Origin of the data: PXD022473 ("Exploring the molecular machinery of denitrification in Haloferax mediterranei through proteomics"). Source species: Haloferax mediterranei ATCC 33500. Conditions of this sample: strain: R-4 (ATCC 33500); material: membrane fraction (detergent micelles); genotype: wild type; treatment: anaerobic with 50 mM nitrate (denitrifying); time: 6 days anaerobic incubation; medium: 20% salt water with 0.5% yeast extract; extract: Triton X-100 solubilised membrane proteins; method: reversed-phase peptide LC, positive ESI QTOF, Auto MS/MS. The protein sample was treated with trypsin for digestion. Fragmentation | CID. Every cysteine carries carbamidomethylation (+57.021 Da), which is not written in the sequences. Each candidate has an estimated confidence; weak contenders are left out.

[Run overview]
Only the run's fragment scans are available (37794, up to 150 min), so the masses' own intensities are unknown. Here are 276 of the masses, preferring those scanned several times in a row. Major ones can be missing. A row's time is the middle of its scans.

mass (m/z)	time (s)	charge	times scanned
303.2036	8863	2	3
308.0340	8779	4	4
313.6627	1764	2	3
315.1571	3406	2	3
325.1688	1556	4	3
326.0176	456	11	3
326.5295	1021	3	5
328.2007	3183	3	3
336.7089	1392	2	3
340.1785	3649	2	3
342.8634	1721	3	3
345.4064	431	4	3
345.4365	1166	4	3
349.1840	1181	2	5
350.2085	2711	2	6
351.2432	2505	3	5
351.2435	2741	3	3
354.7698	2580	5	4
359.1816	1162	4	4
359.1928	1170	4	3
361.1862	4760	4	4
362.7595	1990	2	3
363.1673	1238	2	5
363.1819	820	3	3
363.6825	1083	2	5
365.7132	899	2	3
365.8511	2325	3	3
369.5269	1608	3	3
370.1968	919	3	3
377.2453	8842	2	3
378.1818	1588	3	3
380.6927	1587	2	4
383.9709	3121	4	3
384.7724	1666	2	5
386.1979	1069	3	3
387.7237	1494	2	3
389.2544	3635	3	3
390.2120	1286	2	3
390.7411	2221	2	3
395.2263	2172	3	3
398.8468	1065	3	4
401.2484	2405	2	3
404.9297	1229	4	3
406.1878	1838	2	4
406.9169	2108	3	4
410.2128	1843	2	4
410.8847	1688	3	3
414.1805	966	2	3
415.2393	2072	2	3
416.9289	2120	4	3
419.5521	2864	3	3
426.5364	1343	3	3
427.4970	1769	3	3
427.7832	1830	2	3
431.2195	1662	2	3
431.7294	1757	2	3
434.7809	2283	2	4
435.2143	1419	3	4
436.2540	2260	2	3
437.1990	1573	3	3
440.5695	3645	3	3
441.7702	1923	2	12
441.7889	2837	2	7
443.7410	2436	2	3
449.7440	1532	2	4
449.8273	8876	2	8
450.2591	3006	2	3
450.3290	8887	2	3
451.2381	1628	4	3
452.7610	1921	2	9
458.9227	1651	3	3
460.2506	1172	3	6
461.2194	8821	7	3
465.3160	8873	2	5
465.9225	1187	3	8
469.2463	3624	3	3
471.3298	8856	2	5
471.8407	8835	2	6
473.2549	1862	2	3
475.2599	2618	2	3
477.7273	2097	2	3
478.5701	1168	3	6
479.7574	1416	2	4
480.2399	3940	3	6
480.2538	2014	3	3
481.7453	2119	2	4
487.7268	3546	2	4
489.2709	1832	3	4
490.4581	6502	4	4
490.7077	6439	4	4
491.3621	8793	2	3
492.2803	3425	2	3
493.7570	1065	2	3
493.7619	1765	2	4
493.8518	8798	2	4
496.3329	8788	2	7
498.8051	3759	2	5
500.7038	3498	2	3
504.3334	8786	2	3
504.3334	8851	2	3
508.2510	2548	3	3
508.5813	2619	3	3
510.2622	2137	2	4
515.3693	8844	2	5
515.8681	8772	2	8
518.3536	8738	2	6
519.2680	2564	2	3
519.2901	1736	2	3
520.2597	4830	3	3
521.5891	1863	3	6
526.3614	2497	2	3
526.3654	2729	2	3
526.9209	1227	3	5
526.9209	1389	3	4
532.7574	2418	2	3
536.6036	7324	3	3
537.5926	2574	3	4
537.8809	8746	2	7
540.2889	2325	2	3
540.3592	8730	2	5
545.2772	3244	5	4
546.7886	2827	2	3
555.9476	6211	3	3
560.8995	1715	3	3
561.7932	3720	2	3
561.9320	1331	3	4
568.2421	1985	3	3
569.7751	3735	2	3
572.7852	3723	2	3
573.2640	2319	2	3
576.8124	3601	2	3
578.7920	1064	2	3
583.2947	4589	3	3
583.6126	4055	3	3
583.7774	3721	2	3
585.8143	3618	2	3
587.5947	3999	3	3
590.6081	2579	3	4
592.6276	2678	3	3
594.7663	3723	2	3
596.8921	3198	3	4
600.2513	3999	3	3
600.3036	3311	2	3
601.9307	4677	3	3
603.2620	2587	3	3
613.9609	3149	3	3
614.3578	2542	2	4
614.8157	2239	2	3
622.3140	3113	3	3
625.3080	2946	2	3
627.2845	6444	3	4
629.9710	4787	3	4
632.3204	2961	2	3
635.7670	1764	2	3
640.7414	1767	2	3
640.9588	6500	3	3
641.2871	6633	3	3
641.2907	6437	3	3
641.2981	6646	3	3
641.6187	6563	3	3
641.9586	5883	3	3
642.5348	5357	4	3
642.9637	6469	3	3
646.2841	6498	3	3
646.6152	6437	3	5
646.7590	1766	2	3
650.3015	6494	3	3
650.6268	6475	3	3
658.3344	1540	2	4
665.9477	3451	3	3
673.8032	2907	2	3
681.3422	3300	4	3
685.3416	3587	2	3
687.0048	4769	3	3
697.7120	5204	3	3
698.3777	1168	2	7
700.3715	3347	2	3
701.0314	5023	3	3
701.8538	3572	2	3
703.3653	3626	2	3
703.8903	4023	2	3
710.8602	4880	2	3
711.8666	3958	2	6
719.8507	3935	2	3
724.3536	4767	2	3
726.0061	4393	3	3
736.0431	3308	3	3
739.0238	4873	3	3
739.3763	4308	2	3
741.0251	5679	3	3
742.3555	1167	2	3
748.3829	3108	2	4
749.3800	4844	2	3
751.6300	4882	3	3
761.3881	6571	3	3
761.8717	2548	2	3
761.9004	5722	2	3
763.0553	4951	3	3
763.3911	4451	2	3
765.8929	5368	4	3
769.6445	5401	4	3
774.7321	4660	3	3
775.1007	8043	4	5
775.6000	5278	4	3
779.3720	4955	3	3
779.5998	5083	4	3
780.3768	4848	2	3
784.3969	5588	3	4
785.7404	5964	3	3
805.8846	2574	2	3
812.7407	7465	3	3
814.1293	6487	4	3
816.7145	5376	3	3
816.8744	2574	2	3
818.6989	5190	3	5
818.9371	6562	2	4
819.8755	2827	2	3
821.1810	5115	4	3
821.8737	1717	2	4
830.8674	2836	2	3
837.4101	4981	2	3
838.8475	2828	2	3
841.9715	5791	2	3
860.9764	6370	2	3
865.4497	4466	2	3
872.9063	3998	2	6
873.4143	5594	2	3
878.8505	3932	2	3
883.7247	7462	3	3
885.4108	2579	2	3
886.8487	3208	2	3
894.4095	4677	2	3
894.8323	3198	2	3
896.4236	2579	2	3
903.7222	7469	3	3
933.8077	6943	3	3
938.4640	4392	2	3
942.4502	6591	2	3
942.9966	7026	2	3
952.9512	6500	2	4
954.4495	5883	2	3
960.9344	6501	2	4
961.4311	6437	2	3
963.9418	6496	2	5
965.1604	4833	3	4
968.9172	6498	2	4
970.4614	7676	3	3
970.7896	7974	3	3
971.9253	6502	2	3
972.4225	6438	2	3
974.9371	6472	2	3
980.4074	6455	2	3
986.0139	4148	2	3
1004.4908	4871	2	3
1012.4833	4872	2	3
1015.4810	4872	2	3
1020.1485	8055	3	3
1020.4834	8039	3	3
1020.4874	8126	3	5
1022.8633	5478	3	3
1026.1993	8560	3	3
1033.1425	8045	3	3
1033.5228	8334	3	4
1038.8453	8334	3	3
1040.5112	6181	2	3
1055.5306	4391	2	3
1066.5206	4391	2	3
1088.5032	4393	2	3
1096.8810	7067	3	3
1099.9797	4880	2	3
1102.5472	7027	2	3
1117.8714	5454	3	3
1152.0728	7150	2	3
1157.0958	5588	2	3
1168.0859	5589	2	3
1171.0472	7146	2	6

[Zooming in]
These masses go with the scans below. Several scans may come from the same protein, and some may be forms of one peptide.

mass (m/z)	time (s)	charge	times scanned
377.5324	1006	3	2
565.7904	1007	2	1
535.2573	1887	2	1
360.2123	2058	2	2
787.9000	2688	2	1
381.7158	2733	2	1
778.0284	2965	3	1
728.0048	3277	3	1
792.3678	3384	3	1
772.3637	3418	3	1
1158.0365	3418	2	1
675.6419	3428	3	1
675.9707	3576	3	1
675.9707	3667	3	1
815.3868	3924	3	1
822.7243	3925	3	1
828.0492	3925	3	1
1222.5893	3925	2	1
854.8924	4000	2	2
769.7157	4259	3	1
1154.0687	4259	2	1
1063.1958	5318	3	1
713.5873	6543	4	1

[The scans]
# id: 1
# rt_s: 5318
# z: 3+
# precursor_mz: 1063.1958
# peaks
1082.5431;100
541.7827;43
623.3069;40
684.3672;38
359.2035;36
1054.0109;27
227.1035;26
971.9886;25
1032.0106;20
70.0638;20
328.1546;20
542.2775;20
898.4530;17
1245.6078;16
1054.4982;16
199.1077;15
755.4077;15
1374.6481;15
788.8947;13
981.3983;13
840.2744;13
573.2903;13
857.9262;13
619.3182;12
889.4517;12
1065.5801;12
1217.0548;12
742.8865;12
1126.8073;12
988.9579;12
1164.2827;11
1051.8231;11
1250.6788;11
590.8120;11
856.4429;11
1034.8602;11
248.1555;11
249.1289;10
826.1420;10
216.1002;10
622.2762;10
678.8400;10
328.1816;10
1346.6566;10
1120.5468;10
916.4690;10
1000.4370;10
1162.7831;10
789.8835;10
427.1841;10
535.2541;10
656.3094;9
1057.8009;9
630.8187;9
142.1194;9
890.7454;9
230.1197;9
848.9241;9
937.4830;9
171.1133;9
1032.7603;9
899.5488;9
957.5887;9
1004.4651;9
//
Call: unknown

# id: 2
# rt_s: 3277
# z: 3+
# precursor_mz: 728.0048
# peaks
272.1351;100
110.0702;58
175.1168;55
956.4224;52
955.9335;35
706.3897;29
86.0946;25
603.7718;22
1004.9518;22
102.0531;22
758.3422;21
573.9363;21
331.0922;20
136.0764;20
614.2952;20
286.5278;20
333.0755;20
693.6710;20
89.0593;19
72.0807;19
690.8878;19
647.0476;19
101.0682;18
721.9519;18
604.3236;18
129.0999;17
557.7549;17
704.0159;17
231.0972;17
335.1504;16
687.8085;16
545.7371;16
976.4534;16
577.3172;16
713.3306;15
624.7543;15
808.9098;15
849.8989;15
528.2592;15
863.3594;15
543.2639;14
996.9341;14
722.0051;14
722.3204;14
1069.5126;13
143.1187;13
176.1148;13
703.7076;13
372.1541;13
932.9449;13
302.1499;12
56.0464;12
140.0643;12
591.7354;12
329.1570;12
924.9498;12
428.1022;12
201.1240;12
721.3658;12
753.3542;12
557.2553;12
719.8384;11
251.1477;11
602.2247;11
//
Call: RN(+0.98)GEQYNLHIGQCIYCR 0.98
From: (4Fe-4S)-binding protein (nuoI, I3R388)
Peak identities:
175.12 → y1
335.15 → y2
956.42 → y7
1069.51 → y8
603.77 → y9(2+)
955.93 → y15(2+)
272.14 → b2
329.16 → b3
863.36 → b7
976.45 → b8
557.26 → b9(2+)
1004.95 → y16-NH3(2+)
722.01 → precursor-H2O(3+)
722.32 → precursor-NH3(3+)
251.15 → internal LH
528.26 → internal YNLH
86.09 → immonium L/I
110.07 → immonium H
136.08 → immonium Y

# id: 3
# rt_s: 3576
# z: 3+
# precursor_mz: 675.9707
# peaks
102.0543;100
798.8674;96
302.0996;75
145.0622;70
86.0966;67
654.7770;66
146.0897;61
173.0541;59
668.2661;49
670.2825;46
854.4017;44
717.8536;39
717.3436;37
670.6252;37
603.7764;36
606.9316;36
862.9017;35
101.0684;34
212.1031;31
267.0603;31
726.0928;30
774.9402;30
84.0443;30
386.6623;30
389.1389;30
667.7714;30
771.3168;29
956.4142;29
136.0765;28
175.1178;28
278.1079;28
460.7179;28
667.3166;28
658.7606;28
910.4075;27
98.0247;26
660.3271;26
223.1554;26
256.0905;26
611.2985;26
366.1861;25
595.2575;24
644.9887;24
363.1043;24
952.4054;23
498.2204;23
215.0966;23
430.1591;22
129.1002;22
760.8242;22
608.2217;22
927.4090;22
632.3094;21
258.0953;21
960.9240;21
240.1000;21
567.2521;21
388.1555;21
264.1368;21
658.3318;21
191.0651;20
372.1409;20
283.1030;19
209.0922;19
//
Against scan 2, this peptide measures about 156.10 Da lighter. Shared peaks include that scan's y1, y7 and y9(2+). Shifted by that mass: that scan's b3 to 173.05 (b2 here).
Call: N(+0.98)GEQYNLHIGQCIYCR 0.98
From: (4Fe-4S)-binding protein (nuoI, I3R388)
Peak identities:
175.12 → y1
498.22 → y3
611.30 → y4
771.32 → y5
956.41 → y7
603.78 → y9(2+)
660.33 → y10(2+)
717.34 → y11(2+)
798.87 → y12(2+)
862.90 → y13(2+)
927.41 → y14(2+)
173.05 → b2
302.10 → b3
430.16 → b4
595.26 → y9-NH3(2+)
854.40 → y13-NH3(2+)
145.06 → a2
670.28 → precursor-NH3(3+)
84.04 → immonium E-H2O
86.10 → immonium L/I
102.05 → immonium E
136.08 → immonium Y

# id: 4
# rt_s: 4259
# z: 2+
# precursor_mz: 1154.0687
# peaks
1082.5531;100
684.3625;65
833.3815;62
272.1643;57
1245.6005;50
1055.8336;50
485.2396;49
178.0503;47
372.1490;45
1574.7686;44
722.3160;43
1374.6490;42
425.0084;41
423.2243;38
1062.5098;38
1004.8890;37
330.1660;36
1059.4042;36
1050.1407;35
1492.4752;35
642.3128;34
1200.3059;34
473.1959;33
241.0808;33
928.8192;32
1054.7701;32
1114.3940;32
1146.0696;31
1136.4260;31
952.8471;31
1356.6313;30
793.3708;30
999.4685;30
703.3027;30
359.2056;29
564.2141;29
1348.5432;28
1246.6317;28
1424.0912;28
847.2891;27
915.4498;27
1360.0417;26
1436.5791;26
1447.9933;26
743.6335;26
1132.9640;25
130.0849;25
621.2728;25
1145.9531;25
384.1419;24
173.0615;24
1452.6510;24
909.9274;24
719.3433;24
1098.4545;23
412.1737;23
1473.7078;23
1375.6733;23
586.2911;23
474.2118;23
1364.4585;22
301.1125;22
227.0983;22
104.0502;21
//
Call: ALDGQTFTVEYPETAPEVSPR 0.90
From: (4Fe-4S)-binding protein (nuoI, I3R388)
Peak identities:
359.21 → y3
684.36 → y6
1082.55 → y10
1245.60 → y11
1374.65 → y12
1473.71 → y13
1574.77 → y14
485.24 → b5
586.29 → b6
1062.51 → b10
1356.63 → y12-H2O
915.45 → b9-H2O
272.16 → a3
301.11 → internal DGQ
330.17 → internal TVE

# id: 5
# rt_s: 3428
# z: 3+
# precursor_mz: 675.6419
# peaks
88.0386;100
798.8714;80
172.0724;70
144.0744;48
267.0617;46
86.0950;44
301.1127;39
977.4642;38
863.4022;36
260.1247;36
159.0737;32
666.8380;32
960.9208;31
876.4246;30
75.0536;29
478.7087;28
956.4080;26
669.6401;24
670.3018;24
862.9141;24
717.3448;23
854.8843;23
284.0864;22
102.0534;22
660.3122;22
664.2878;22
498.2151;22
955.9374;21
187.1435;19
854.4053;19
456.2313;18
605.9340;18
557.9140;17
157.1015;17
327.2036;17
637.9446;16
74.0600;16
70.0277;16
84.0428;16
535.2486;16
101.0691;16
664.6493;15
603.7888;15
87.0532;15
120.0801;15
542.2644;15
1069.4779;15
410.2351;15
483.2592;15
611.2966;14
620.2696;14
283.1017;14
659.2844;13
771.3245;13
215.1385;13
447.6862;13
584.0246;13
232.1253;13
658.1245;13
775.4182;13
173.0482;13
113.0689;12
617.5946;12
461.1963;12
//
Compared with scan 3, the neutral mass is about 0.99 Da lighter. Shared peaks include that scan's y3, y4, y5, y9(2+), y10(2+), y11(2+), y12(2+) and y13(2+). Shifted by that mass: scan 3's b2 to 172.07, b3 to 301.11.
Call: NGEQYNLHIGQCIYCR 0.99
From: (4Fe-4S)-binding protein (nuoI, I3R388)
Peak identities:
498.22 → y3
611.30 → y4
771.32 → y5
1069.48 → y8
603.79 → y9(2+)
660.31 → y10(2+)
717.34 → y11(2+)
798.87 → y12(2+)
862.91 → y13(2+)
955.94 → y15(2+)
172.07 → b2
301.11 → b3
956.41 → b8
478.71 → b8(2+)
535.25 → b9(2+)
854.41 → y13-NH3(2+)
283.10 → b3-H2O
284.09 → b3-NH3
144.07 → a2
669.64 → precursor-H2O(3+)
84.04 → immonium E-H2O
86.10 → immonium L/I
101.07 → immonium Q
102.05 → immonium E

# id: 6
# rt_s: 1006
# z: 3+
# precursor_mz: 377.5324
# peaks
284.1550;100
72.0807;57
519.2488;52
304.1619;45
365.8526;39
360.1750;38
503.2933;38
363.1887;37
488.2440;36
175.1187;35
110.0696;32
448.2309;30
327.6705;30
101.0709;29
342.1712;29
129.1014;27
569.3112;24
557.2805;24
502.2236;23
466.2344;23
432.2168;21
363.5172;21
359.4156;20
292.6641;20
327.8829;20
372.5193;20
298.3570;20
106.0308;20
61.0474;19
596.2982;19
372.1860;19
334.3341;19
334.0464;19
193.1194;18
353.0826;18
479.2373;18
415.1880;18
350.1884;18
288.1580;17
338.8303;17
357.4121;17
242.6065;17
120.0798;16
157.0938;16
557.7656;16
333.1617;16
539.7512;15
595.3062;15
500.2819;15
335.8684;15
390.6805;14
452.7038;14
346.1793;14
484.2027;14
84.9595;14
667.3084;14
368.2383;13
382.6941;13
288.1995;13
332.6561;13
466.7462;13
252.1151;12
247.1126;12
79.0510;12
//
Call: GVHK(+43.01)FSQER 0.45 / (+43.01)-GVHKFSQER 0.40
From: (4Fe-4S)-binding protein (nuoI, I3R388)
Peak identities under the best match:
175.12 → y1
304.16 → y2
432.22 → y3
519.25 → y4
350.19 → b6(2+)
415.19 → y3-NH3
502.22 → y4-NH3
479.24 → y7-NH3(2+)
448.23 → b4-NH3
595.31 → b5-NH3
129.10 → a2
72.08 → immonium V
101.07 → immonium Q
110.07 → immonium H
120.08 → immonium F

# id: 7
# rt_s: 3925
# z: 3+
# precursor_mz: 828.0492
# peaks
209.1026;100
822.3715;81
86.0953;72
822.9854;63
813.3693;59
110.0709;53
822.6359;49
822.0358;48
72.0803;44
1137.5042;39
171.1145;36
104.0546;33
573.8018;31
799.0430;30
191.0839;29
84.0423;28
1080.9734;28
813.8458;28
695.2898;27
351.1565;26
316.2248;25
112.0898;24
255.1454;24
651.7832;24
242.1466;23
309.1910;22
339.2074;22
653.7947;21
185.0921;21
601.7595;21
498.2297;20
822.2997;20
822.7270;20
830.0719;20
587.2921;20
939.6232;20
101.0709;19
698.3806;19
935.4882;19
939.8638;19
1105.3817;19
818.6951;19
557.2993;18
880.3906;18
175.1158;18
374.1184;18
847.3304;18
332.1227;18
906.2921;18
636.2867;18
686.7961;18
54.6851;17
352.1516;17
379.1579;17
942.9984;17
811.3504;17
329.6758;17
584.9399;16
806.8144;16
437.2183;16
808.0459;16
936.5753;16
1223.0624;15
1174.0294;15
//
Call: not identified

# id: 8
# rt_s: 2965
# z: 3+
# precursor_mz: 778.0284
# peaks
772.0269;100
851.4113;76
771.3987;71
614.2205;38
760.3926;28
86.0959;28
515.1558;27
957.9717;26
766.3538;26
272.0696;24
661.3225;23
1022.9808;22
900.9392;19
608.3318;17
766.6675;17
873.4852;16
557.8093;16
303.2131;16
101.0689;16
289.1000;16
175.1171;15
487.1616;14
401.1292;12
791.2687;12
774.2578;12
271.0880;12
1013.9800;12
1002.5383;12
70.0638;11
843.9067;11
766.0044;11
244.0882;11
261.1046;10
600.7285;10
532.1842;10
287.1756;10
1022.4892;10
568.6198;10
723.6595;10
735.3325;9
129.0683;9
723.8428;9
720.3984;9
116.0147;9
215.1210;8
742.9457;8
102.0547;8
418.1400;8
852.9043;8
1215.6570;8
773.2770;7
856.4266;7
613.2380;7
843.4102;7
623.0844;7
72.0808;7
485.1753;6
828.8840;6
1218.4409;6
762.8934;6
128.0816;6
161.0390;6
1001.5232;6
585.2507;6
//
Call: QCENVCPNDTIQIVQDDKR 0.99
From: (4Fe-4S)-binding protein (nuoI, I3R388)
Peak identities:
175.12 → y1
303.21 → y2
661.32 → y5
760.39 → y6
873.49 → y7
1001.52 → y8
557.81 → y9(2+)
1215.66 → y10
608.33 → y10(2+)
771.40 → y13(2+)
851.41 → y14(2+)
900.94 → y15(2+)
957.97 → y16(2+)
1022.49 → y17(2+)
735.33 → y18(3+)
289.10 → b2
418.14 → b3
532.18 → b4
791.27 → b6
1218.44 → b10
762.89 → y13-NH3(2+)
1013.98 → y17-NH3(2+)
271.09 → b2-H2O
272.07 → b2-NH3
515.16 → b4-NH3
613.24 → b5-H2O
614.22 → b5-NH3
773.28 → b6-H2O
774.26 → b6-NH3
261.10 → a2
772.03 → precursor-H2O(3+)
487.16 → internal CPND
70.06 → immonium P
72.08 → immonium V
86.10 → immonium L/I
101.07 → immonium Q
102.05 → immonium E

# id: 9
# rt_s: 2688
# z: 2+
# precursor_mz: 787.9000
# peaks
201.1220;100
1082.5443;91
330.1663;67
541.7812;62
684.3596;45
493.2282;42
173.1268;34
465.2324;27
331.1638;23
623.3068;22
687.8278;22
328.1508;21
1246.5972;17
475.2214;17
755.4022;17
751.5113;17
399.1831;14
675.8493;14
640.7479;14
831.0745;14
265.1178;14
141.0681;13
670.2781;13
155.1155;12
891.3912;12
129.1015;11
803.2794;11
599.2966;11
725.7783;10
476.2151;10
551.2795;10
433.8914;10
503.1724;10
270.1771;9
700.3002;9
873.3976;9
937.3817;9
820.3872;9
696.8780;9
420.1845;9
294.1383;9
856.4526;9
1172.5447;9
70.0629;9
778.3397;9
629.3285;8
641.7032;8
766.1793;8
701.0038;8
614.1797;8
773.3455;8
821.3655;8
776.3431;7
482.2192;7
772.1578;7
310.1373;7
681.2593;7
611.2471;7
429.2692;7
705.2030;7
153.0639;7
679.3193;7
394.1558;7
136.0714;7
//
Compared with scan 4, this peptide measures about 732.34 Da lighter. The peaks in common include that scan's y6 and y10. Moved by the same mass: that scan's b10 to 330.17 (b3 here).
Call: TVEYPETAPEVSPR 0.65
From: (4Fe-4S)-binding protein (nuoI, I3R388), if the peptide is right
Peak identities:
684.36 → y6
755.40 → y7
856.45 → y8
1082.54 → y10
541.78 → y10(2+)
623.31 → y11(2+)
687.83 → y12(2+)
201.12 → b2
330.17 → b3
493.23 → b4
820.39 → b7
679.32 → y12-NH3(2+)
475.22 → b4-H2O
873.40 → b8-H2O
173.13 → a2
465.23 → a4
310.14 → internal PET-H2O
328.15 → internal PET
399.18 → internal PETA
70.06 → immonium P

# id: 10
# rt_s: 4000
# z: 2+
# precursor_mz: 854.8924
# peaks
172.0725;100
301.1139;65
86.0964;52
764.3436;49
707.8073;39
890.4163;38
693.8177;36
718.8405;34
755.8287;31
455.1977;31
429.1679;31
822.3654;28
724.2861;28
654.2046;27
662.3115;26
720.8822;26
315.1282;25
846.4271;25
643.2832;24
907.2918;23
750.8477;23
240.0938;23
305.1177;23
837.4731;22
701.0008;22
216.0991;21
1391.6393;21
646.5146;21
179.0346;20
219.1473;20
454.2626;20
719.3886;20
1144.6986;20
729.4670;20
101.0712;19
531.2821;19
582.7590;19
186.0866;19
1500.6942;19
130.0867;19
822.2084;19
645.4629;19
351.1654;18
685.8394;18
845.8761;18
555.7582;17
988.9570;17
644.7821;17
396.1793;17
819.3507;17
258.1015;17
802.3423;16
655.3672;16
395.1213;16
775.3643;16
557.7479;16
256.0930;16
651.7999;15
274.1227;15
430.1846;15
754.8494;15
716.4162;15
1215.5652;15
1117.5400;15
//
Against scan 5, the neutral mass is about 316.13 Da lighter. The peaks in common include scan 5's b2 and b3. Moved by the same mass: that scan's y5 to 455.20 (y3 here).
Call: NGEQYNLHIGQCIY 0.99
From: (4Fe-4S)-binding protein (nuoI, I3R388)
Peak identities:
455.20 → y3
890.42 → y7
1117.54 → y9
172.07 → b2
301.11 → b3
429.17 → b4
819.35 → b7
707.81 → b12(2+)
764.34 → b13(2+)
1391.64 → y11-NH3
802.34 → b7-NH3
755.83 → b13-NH3(2+)
845.88 → precursor-H2O(2+)
315.13 → internal GEQ
86.10 → immonium L/I
101.07 → immonium Q

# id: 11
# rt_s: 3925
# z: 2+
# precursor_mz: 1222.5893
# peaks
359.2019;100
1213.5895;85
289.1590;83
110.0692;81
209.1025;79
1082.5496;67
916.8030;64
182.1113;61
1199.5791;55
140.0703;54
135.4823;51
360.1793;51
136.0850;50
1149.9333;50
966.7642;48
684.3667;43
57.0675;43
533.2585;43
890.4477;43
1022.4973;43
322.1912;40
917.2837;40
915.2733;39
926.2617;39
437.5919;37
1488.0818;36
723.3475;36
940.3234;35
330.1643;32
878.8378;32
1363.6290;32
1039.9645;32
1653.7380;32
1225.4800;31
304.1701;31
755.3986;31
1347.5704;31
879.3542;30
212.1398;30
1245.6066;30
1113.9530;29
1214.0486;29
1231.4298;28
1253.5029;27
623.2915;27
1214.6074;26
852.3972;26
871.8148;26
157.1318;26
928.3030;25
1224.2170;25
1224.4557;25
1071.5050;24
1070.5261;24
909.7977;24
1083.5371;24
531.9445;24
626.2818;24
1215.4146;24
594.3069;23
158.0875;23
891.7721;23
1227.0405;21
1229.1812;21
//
Compared with scan 4, the neutral mass is about 137.04 Da heavier. The peaks in common include scan 4's y3, y6, y10 and y11. Shifted by that mass: that scan's b6 to 723.35 (b7 here).
Call: HALDGQTFTVEYPETAPEVSPR 0.90
From: (4Fe-4S)-binding protein (nuoI, I3R388)
Peak identities:
359.20 → y3
684.37 → y6
755.40 → y7
1082.55 → y10
1245.61 → y11
209.10 → b2
322.19 → b3
723.35 → b7
1070.53 → b10
1199.58 → b11
852.40 → b8-H2O
1213.59 → precursor-H2O(2+)
330.16 → internal TVE
110.07 → immonium H

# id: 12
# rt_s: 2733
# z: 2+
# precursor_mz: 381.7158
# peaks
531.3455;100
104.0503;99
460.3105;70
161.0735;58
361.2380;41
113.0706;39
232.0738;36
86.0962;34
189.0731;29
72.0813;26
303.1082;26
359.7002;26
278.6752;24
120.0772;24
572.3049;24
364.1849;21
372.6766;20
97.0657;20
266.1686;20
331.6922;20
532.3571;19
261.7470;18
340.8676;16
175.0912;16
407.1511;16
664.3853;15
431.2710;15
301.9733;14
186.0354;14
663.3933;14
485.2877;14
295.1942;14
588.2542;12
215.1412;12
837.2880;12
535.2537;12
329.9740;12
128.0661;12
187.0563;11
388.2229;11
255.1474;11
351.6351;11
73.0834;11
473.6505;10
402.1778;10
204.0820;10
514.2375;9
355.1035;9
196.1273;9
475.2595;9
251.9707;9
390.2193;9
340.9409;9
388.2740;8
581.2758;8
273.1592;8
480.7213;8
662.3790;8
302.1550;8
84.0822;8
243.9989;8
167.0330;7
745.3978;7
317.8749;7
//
Call: (+43.01)-GMAVTLK 0.80
From: (4Fe-4S)-binding protein (nuoI, I3R388), if the peptide is right
Peak identities:
361.24 → y3
460.31 → y4
531.35 → y5
662.38 → y6
331.69 → y6(2+)
232.07 → b2
303.11 → b3
402.18 → b4
204.08 → a2
72.08 → immonium V
86.10 → immonium L/I
104.05 → immonium M

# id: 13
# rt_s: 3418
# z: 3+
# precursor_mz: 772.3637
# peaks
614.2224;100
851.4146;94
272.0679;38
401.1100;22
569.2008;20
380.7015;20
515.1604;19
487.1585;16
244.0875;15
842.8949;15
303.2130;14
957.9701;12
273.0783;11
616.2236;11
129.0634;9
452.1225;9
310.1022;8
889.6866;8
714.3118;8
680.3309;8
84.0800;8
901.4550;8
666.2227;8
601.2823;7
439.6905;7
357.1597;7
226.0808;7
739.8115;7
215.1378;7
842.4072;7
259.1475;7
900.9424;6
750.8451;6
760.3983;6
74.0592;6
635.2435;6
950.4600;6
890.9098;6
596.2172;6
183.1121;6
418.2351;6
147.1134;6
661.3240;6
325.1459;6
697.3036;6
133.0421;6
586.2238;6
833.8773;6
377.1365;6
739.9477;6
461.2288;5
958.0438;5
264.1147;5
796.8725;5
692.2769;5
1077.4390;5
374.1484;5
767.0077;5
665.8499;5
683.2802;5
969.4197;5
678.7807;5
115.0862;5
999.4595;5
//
Relative to scan 8, the neutral mass is about 16.99 Da lighter. Recurring here: that scan's y2, y5, y6, y14(2+), y15(2+) and y16(2+).
Call: (-17.03)-QCENVCPNDTIQIVQDDKR 0.90
From: (4Fe-4S)-binding protein (nuoI, I3R388)
Peak identities:
303.21 → y2
418.24 → y3
661.32 → y5
760.40 → y6
380.70 → y6(2+)
665.85 → y11(2+)
851.41 → y14(2+)
900.94 → y15(2+)
957.97 → y16(2+)
272.07 → b2
401.11 → b3
515.16 → b4
614.22 → b5
842.41 → y14-H2O(2+)
842.89 → y14-NH3(2+)
596.22 → b5-H2O
487.16 → a4
586.22 → a5
215.14 → internal TI
357.16 → internal VCP
374.15 → internal NVC
74.06 → immonium T
84.08 → immonium K-NH3
133.04 → immonium C(cam)

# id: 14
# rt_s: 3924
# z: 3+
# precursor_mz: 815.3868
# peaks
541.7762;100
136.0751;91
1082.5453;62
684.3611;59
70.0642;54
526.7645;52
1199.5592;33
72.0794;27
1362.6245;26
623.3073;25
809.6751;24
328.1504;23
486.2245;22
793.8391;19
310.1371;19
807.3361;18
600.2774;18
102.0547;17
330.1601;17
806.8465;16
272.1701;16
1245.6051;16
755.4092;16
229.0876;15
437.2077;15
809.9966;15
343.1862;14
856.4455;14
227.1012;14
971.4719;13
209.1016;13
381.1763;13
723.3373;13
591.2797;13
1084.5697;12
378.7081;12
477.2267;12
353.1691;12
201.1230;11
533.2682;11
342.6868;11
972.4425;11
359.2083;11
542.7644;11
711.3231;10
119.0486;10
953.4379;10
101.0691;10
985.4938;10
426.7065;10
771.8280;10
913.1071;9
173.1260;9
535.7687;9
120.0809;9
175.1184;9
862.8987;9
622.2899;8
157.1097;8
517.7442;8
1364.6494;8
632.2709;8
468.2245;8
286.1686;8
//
The same neutral mass as scan 11, at another charge and at about the same time. The peaks in common include that scan's b2, b7, b11, y3, y6, y7, y10 and y11.
Call: HALDGQTFTVEYPETAPEVSPR 0.90
From: (4Fe-4S)-binding protein (nuoI, I3R388)
Peak identities:
175.12 → y1
272.17 → y2
359.21 → y3
684.36 → y6
342.69 → y6(2+)
755.41 → y7
856.45 → y8
985.49 → y9
1082.55 → y10
541.78 → y10(2+)
1245.61 → y11
623.31 → y11(2+)
209.10 → b2
437.21 → b4
622.29 → b6
723.34 → b7
971.47 → b9
486.22 → b9(2+)
535.77 → b10(2+)
1199.56 → b11
600.28 → b11(2+)
1362.62 → b12
533.27 → y10-NH3(2+)
353.17 → b7-H2O(2+)
426.71 → b8-H2O(2+)
953.44 → b9-H2O
477.23 → b9-H2O(2+)
526.76 → b10-H2O(2+)
591.28 → b11-H2O(2+)
173.13 → internal TV-CO
201.12 → internal TV
227.10 → internal PE
310.14 → internal PET-H2O
328.15 → internal PET
70.06 → immonium P
72.08 → immonium V
101.07 → immonium Q
102.05 → immonium E
120.08 → immonium F
136.08 → immonium Y

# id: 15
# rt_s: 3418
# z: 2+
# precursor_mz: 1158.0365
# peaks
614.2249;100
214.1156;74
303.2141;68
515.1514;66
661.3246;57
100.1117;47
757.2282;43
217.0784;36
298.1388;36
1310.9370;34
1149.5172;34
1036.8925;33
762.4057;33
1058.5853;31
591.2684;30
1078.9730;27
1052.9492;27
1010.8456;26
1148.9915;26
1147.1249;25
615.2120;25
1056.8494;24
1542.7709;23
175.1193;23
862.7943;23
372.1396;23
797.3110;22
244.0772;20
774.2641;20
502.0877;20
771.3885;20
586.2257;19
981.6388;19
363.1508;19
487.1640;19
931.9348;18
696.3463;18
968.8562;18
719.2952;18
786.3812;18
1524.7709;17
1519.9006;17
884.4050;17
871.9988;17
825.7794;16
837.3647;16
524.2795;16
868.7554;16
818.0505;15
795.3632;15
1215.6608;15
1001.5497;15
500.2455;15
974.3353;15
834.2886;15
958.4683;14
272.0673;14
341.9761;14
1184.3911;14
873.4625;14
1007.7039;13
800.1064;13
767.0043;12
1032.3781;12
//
Same neutral mass as scan 13, in a different charge state and at about the same time. The peaks in common include scan 13's b2, b4, b5, y2 and y5.
Call: (-17.03)-QCENVCPNDTIQIVQDDKR 0.90
From: (4Fe-4S)-binding protein (nuoI, I3R388)
Peak identities:
175.12 → y1
303.21 → y2
661.32 → y5
873.46 → y7
1001.55 → y8
1215.66 → y10
771.39 → y13(2+)
272.07 → b2
515.15 → b4
614.22 → b5
774.26 → b6
1524.77 → y13-NH3
762.41 → y13-H2O(2+)
757.23 → b6-NH3
1184.39 → b10-NH3
244.08 → a2
586.23 → a5
1149.52 → precursor-NH3(2+)

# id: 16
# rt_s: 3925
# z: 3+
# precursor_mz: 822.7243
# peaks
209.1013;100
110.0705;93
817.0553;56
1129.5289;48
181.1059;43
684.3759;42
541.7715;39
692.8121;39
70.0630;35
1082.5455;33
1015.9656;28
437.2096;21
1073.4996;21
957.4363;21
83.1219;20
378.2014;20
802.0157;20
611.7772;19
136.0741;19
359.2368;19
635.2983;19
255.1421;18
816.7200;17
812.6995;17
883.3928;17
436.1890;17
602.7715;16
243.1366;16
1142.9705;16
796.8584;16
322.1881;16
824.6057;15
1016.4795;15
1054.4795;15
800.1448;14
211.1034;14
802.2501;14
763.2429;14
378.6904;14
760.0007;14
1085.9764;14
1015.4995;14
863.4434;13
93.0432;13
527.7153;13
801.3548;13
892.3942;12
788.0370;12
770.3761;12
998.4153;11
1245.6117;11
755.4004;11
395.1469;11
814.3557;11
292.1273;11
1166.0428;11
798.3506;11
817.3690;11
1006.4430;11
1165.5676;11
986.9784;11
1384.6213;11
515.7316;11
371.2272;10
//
Call: HALDGQTFTVEYPETAPEVSPR with a sodium ion in place of a proton (+21.982 Da); the site is not settled 0.40
From: (4Fe-4S)-binding protein (nuoI, I3R388), if the peptide is right
Peak identities:
684.38 → y6
755.40 → y7
378.20 → y7(2+)
1082.55 → y10
541.77 → y10(2+)
1245.61 → y11
986.98 → y17(2+)
1129.53 → y20(2+)
209.10 → b2
322.19 → b3
437.21 → b4
1384.62 → b12
692.81 → b12(2+)
1054.48 → b19(2+)
255.14 → y2-NH3
602.77 → b11-NH3(2+)
796.86 → b14-H2O(2+)
883.39 → b16-NH3(2+)
181.11 → a2
816.72 → precursor-H2O(3+)
817.06 → precursor-NH3(3+)
70.06 → immonium P
110.07 → immonium H
136.07 → immonium Y

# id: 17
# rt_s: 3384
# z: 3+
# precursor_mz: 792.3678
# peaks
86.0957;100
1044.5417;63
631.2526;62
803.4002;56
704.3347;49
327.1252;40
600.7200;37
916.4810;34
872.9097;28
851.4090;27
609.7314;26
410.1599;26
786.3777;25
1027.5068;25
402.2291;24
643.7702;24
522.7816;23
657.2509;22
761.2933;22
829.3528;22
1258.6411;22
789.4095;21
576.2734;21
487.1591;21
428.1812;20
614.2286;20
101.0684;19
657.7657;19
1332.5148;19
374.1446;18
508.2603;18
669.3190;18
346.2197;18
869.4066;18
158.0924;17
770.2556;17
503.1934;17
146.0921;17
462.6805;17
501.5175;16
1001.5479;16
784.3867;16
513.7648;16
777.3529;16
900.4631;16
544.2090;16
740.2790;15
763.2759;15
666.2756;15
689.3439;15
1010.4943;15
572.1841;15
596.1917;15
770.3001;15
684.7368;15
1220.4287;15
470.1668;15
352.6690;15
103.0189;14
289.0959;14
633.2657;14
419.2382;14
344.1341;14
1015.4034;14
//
Call: QCENVCPNDTIQIVQDDK(+43.01)R 0.40
From: (4Fe-4S)-binding protein (nuoI, I3R388), if the peptide is right
Peak identities:
346.22 → y2
576.27 → y4
704.33 → y5
352.67 → y5(2+)
803.40 → y6
916.48 → y7
1044.54 → y8
522.78 → y8(2+)
872.91 → y14(2+)
289.10 → b2
631.25 → b5
158.09 → y1-NH3
786.38 → y6-NH3
1027.51 → y8-NH3
513.76 → y8-H2O(2+)
784.39 → y13-NH3(2+)
614.23 → b5-NH3
487.16 → internal CPND
503.19 → internal CENV
669.32 → internal PNDTIQ
86.10 → immonium L/I

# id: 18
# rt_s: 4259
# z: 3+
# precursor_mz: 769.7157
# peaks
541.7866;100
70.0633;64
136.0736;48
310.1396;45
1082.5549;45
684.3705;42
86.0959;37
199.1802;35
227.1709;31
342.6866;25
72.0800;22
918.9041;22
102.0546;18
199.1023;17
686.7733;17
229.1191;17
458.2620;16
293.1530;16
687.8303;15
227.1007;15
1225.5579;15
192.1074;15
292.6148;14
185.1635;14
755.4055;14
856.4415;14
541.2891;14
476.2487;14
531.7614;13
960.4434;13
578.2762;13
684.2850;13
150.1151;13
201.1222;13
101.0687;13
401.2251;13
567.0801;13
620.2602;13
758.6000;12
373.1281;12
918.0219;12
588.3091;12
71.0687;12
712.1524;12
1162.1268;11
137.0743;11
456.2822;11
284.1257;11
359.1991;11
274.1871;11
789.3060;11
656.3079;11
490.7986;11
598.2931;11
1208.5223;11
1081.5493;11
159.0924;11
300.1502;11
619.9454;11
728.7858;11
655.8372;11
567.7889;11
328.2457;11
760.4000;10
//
The same neutral mass as scan 4, at another charge and at about the same time. Recurring here: scan 4's y3, y6 and y10.
Call: ALDGQTFTVEYPETAPEVSPR 0.80
From: (4Fe-4S)-binding protein (nuoI, I3R388), if the peptide is right
Peak identities:
359.20 → y3
684.37 → y6
342.69 → y6(2+)
755.41 → y7
856.44 → y8
1082.55 → y10
541.79 → y10(2+)
687.83 → y12(2+)
300.15 → b3
1225.56 → b11
70.06 → immonium P
72.08 → immonium V
86.10 → immonium L/I
102.05 → immonium E
136.07 → immonium Y

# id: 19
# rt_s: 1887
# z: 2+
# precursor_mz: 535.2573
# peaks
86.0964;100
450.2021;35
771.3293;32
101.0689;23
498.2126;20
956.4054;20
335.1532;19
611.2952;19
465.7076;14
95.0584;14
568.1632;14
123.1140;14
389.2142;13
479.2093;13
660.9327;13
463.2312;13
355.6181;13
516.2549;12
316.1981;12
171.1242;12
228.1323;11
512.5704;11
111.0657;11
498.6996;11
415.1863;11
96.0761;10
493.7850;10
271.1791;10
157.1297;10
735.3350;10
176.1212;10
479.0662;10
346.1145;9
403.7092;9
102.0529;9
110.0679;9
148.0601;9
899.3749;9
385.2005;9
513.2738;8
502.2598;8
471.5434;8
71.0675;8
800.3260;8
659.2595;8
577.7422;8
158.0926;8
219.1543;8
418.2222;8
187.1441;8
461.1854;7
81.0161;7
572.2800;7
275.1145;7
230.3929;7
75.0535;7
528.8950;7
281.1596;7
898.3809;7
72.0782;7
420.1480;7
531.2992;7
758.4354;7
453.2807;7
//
Against scan 5, the neutral mass is about 955.40 Da lighter. The peaks in common include scan 5's y3, y4 and y5.
Call: IGQCIYCR 0.90
From: (4Fe-4S)-binding protein (nuoI, I3R388)
Peak identities:
335.15 → y2
498.21 → y3
611.30 → y4
771.33 → y5
899.37 → y6
450.20 → y6(2+)
956.41 → y7
572.28 → b5
735.34 → b6
158.09 → y1-NH3
281.16 → b3-H2O
271.18 → a3
346.11 → internal GQC
86.10 → immonium L/I

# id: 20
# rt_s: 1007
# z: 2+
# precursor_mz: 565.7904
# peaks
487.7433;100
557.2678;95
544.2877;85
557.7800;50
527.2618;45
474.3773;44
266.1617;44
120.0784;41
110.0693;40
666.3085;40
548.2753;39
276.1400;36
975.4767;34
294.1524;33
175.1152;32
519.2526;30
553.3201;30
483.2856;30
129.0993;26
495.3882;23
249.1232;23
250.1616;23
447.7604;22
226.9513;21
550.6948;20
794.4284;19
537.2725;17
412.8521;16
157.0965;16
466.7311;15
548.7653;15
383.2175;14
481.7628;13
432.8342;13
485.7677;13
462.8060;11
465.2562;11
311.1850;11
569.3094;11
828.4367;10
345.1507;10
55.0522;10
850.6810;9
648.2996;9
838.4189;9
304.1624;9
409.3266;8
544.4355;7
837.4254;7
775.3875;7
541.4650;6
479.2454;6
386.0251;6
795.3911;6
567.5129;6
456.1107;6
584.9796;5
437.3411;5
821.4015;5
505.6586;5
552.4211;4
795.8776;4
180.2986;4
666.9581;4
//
Call: GVHK(+43.01)FSQER 0.90
From: (4Fe-4S)-binding protein (nuoI, I3R388)
Peak identities:
304.16 → y2
519.25 → y4
666.31 → y5
837.43 → y6
487.74 → y7(2+)
537.27 → y8(2+)
157.10 → b2
294.15 → b3
465.26 → b4
648.30 → y5-H2O
266.16 → a3
557.27 → precursor-NH3(2+)
110.07 → immonium H
120.08 → immonium F

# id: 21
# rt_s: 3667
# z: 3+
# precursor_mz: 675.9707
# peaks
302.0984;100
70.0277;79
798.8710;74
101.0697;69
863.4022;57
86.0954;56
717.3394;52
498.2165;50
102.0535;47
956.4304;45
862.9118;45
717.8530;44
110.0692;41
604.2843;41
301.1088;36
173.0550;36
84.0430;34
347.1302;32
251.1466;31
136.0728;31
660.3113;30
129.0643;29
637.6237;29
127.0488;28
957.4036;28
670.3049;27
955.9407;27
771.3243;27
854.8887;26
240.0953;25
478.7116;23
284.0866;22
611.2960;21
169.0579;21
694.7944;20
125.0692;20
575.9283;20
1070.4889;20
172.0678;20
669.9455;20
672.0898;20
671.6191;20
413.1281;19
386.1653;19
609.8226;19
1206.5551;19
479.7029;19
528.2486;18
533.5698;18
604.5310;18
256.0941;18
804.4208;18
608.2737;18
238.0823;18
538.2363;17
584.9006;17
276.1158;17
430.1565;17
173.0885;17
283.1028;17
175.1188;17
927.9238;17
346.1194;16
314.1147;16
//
The same precursor as scan 3, but 2 min later. Recurring here: that scan's y1, y3, y4, y5, y10(2+), y11(2+), y12(2+) and y13(2+).
Call: N(+0.98)GEQYNLHIGQCIYCR 0.95
From: (4Fe-4S)-binding protein (nuoI, I3R388)
Peak identities:
175.12 → y1
498.22 → y3
611.30 → y4
771.32 → y5
386.17 → y5(2+)
478.71 → y7(2+)
1206.56 → y9
660.31 → y10(2+)
717.34 → y11(2+)
798.87 → y12(2+)
862.91 → y13(2+)
955.94 → y15(2+)
637.62 → y15(3+)
173.06 → b2
302.10 → b3
430.16 → b4
957.40 → b8
1070.49 → b9
284.09 → b3-H2O
413.13 → b4-NH3
670.30 → precursor-NH3(3+)
346.12 → internal GQC
84.04 → immonium E-H2O
86.10 → immonium L/I
101.07 → immonium Q
102.05 → immonium E
110.07 → immonium H
136.07 → immonium Y

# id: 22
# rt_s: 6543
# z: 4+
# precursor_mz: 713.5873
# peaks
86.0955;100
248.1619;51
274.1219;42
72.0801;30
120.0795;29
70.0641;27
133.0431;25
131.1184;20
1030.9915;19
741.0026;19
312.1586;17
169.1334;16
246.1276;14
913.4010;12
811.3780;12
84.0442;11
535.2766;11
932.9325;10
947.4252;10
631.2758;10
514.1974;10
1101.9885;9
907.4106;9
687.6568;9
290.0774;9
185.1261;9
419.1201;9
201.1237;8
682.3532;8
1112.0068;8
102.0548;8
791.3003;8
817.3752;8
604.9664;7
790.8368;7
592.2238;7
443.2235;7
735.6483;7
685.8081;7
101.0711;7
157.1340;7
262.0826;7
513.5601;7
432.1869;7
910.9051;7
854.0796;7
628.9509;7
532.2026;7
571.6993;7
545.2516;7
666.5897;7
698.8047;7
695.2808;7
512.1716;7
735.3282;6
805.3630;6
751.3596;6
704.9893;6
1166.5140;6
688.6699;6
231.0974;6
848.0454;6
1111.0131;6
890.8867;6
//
Call: LCEEVCPVDAILLTQNFEFTADTK, carrying a potassium ion in place of a proton (+37.956 Da) at an undetermined site 0.40
From: (4Fe-4S)-binding protein (nuoI, I3R388), if the peptide is right
Peak identities:
248.16 → y2
535.28 → y5
682.35 → y6
811.38 → y7
932.93 → y16(2+)
1030.99 → y18(2+)
1111.01 → y19(2+)
274.12 → b2
532.20 → b4
631.28 → b5
791.30 → b6
514.20 → b4-H2O
246.13 → a2
157.13 → internal AI-CO
185.13 → internal AI
262.08 → internal CE-CO
290.08 → internal CE
419.12 → internal CEE
70.06 → immonium P
72.08 → immonium V
84.04 → immonium E-H2O
86.10 → immonium L/I
101.07 → immonium Q
102.05 → immonium E
120.08 → immonium F
133.04 → immonium C(cam)

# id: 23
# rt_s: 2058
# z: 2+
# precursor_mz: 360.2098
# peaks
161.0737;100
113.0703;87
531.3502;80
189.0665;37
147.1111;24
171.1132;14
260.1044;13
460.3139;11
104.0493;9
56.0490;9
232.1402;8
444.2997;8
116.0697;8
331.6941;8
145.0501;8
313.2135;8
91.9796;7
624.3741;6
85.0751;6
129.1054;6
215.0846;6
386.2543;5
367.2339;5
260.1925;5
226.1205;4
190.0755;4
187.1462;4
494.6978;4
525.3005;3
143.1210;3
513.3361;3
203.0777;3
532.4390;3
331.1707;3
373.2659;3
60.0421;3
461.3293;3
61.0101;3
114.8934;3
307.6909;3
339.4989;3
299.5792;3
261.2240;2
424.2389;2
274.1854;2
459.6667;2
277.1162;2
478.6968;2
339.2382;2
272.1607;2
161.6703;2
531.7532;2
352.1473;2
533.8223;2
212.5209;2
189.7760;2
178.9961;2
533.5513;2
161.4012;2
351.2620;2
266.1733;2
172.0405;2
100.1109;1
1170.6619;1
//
Call: GMAVTLK 0.95
From: (4Fe-4S)-binding protein (nuoI, I3R388)
Peak identities:
147.11 → y1
260.19 → y2
460.31 → y4
531.35 → y5
266.17 → y5(2+)
331.69 → y6(2+)
189.07 → b2
260.10 → b3
513.34 → y5-H2O
161.07 → a2
104.05 → immonium M

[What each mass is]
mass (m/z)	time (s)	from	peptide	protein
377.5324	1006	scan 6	GVHK(+43.01)FSQER (site uncertain)	nuoI
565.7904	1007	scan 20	GVHK(+43.01)FSQER	nuoI
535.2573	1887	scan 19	IGQCIYCR	nuoI
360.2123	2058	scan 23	GMAVTLK	nuoI
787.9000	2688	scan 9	TVEYPETAPEVSPR (uncertain)	nuoI, if the peptide is right
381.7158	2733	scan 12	(+43.01)-GMAVTLK (uncertain)	nuoI, if the peptide is right
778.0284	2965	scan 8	QCENVCPNDTIQIVQDDKR	nuoI
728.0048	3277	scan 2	RN(+0.98)GEQYNLHIGQCIYCR	nuoI
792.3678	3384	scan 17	QCENVCPNDTIQIVQDDK(+43.01)R (only a guess)	nuoI, if the peptide is right
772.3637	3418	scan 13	(-17.03)-QCENVCPNDTIQIVQDDKR	nuoI
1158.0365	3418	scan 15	(-17.03)-QCENVCPNDTIQIVQDDKR	nuoI
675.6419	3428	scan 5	NGEQYNLHIGQCIYCR	nuoI
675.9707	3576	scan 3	N(+0.98)GEQYNLHIGQCIYCR	nuoI
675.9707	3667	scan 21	N(+0.98)GEQYNLHIGQCIYCR	nuoI
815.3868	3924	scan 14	HALDGQTFTVEYPETAPEVSPR	nuoI
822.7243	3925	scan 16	HALDGQTFTVEYPETAPEVSPR plus a sodium ion in place of a proton (+21.982 Da), site not determined (only a guess)	nuoI, if the peptide is right
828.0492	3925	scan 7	unlabelled	-
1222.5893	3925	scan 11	HALDGQTFTVEYPETAPEVSPR	nuoI
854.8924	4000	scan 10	NGEQYNLHIGQCIY	nuoI
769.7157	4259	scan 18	ALDGQTFTVEYPETAPEVSPR (uncertain)	nuoI, if the peptide is right
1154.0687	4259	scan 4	ALDGQTFTVEYPETAPEVSPR	nuoI
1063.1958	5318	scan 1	unlabelled	-
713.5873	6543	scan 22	LCEEVCPVDAILLTQNFEFTADTK plus a potassium ion in place of a proton (+37.956 Da), site not determined (only a guess)	nuoI, if the peptide is right

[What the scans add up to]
- Scans 2, 3, 4, 5, 6, 8, 10, 11, 13, 14, 15, 19, 20, 21 and 23: 9 peptides of (4Fe-4S)-binding protein (nuoI, I3R388). These scans cover residues 7-35, 38-46 and 52-86 of its 153 residues. Scans 9, 12, 16, 17, 18 and 22 may belong here too.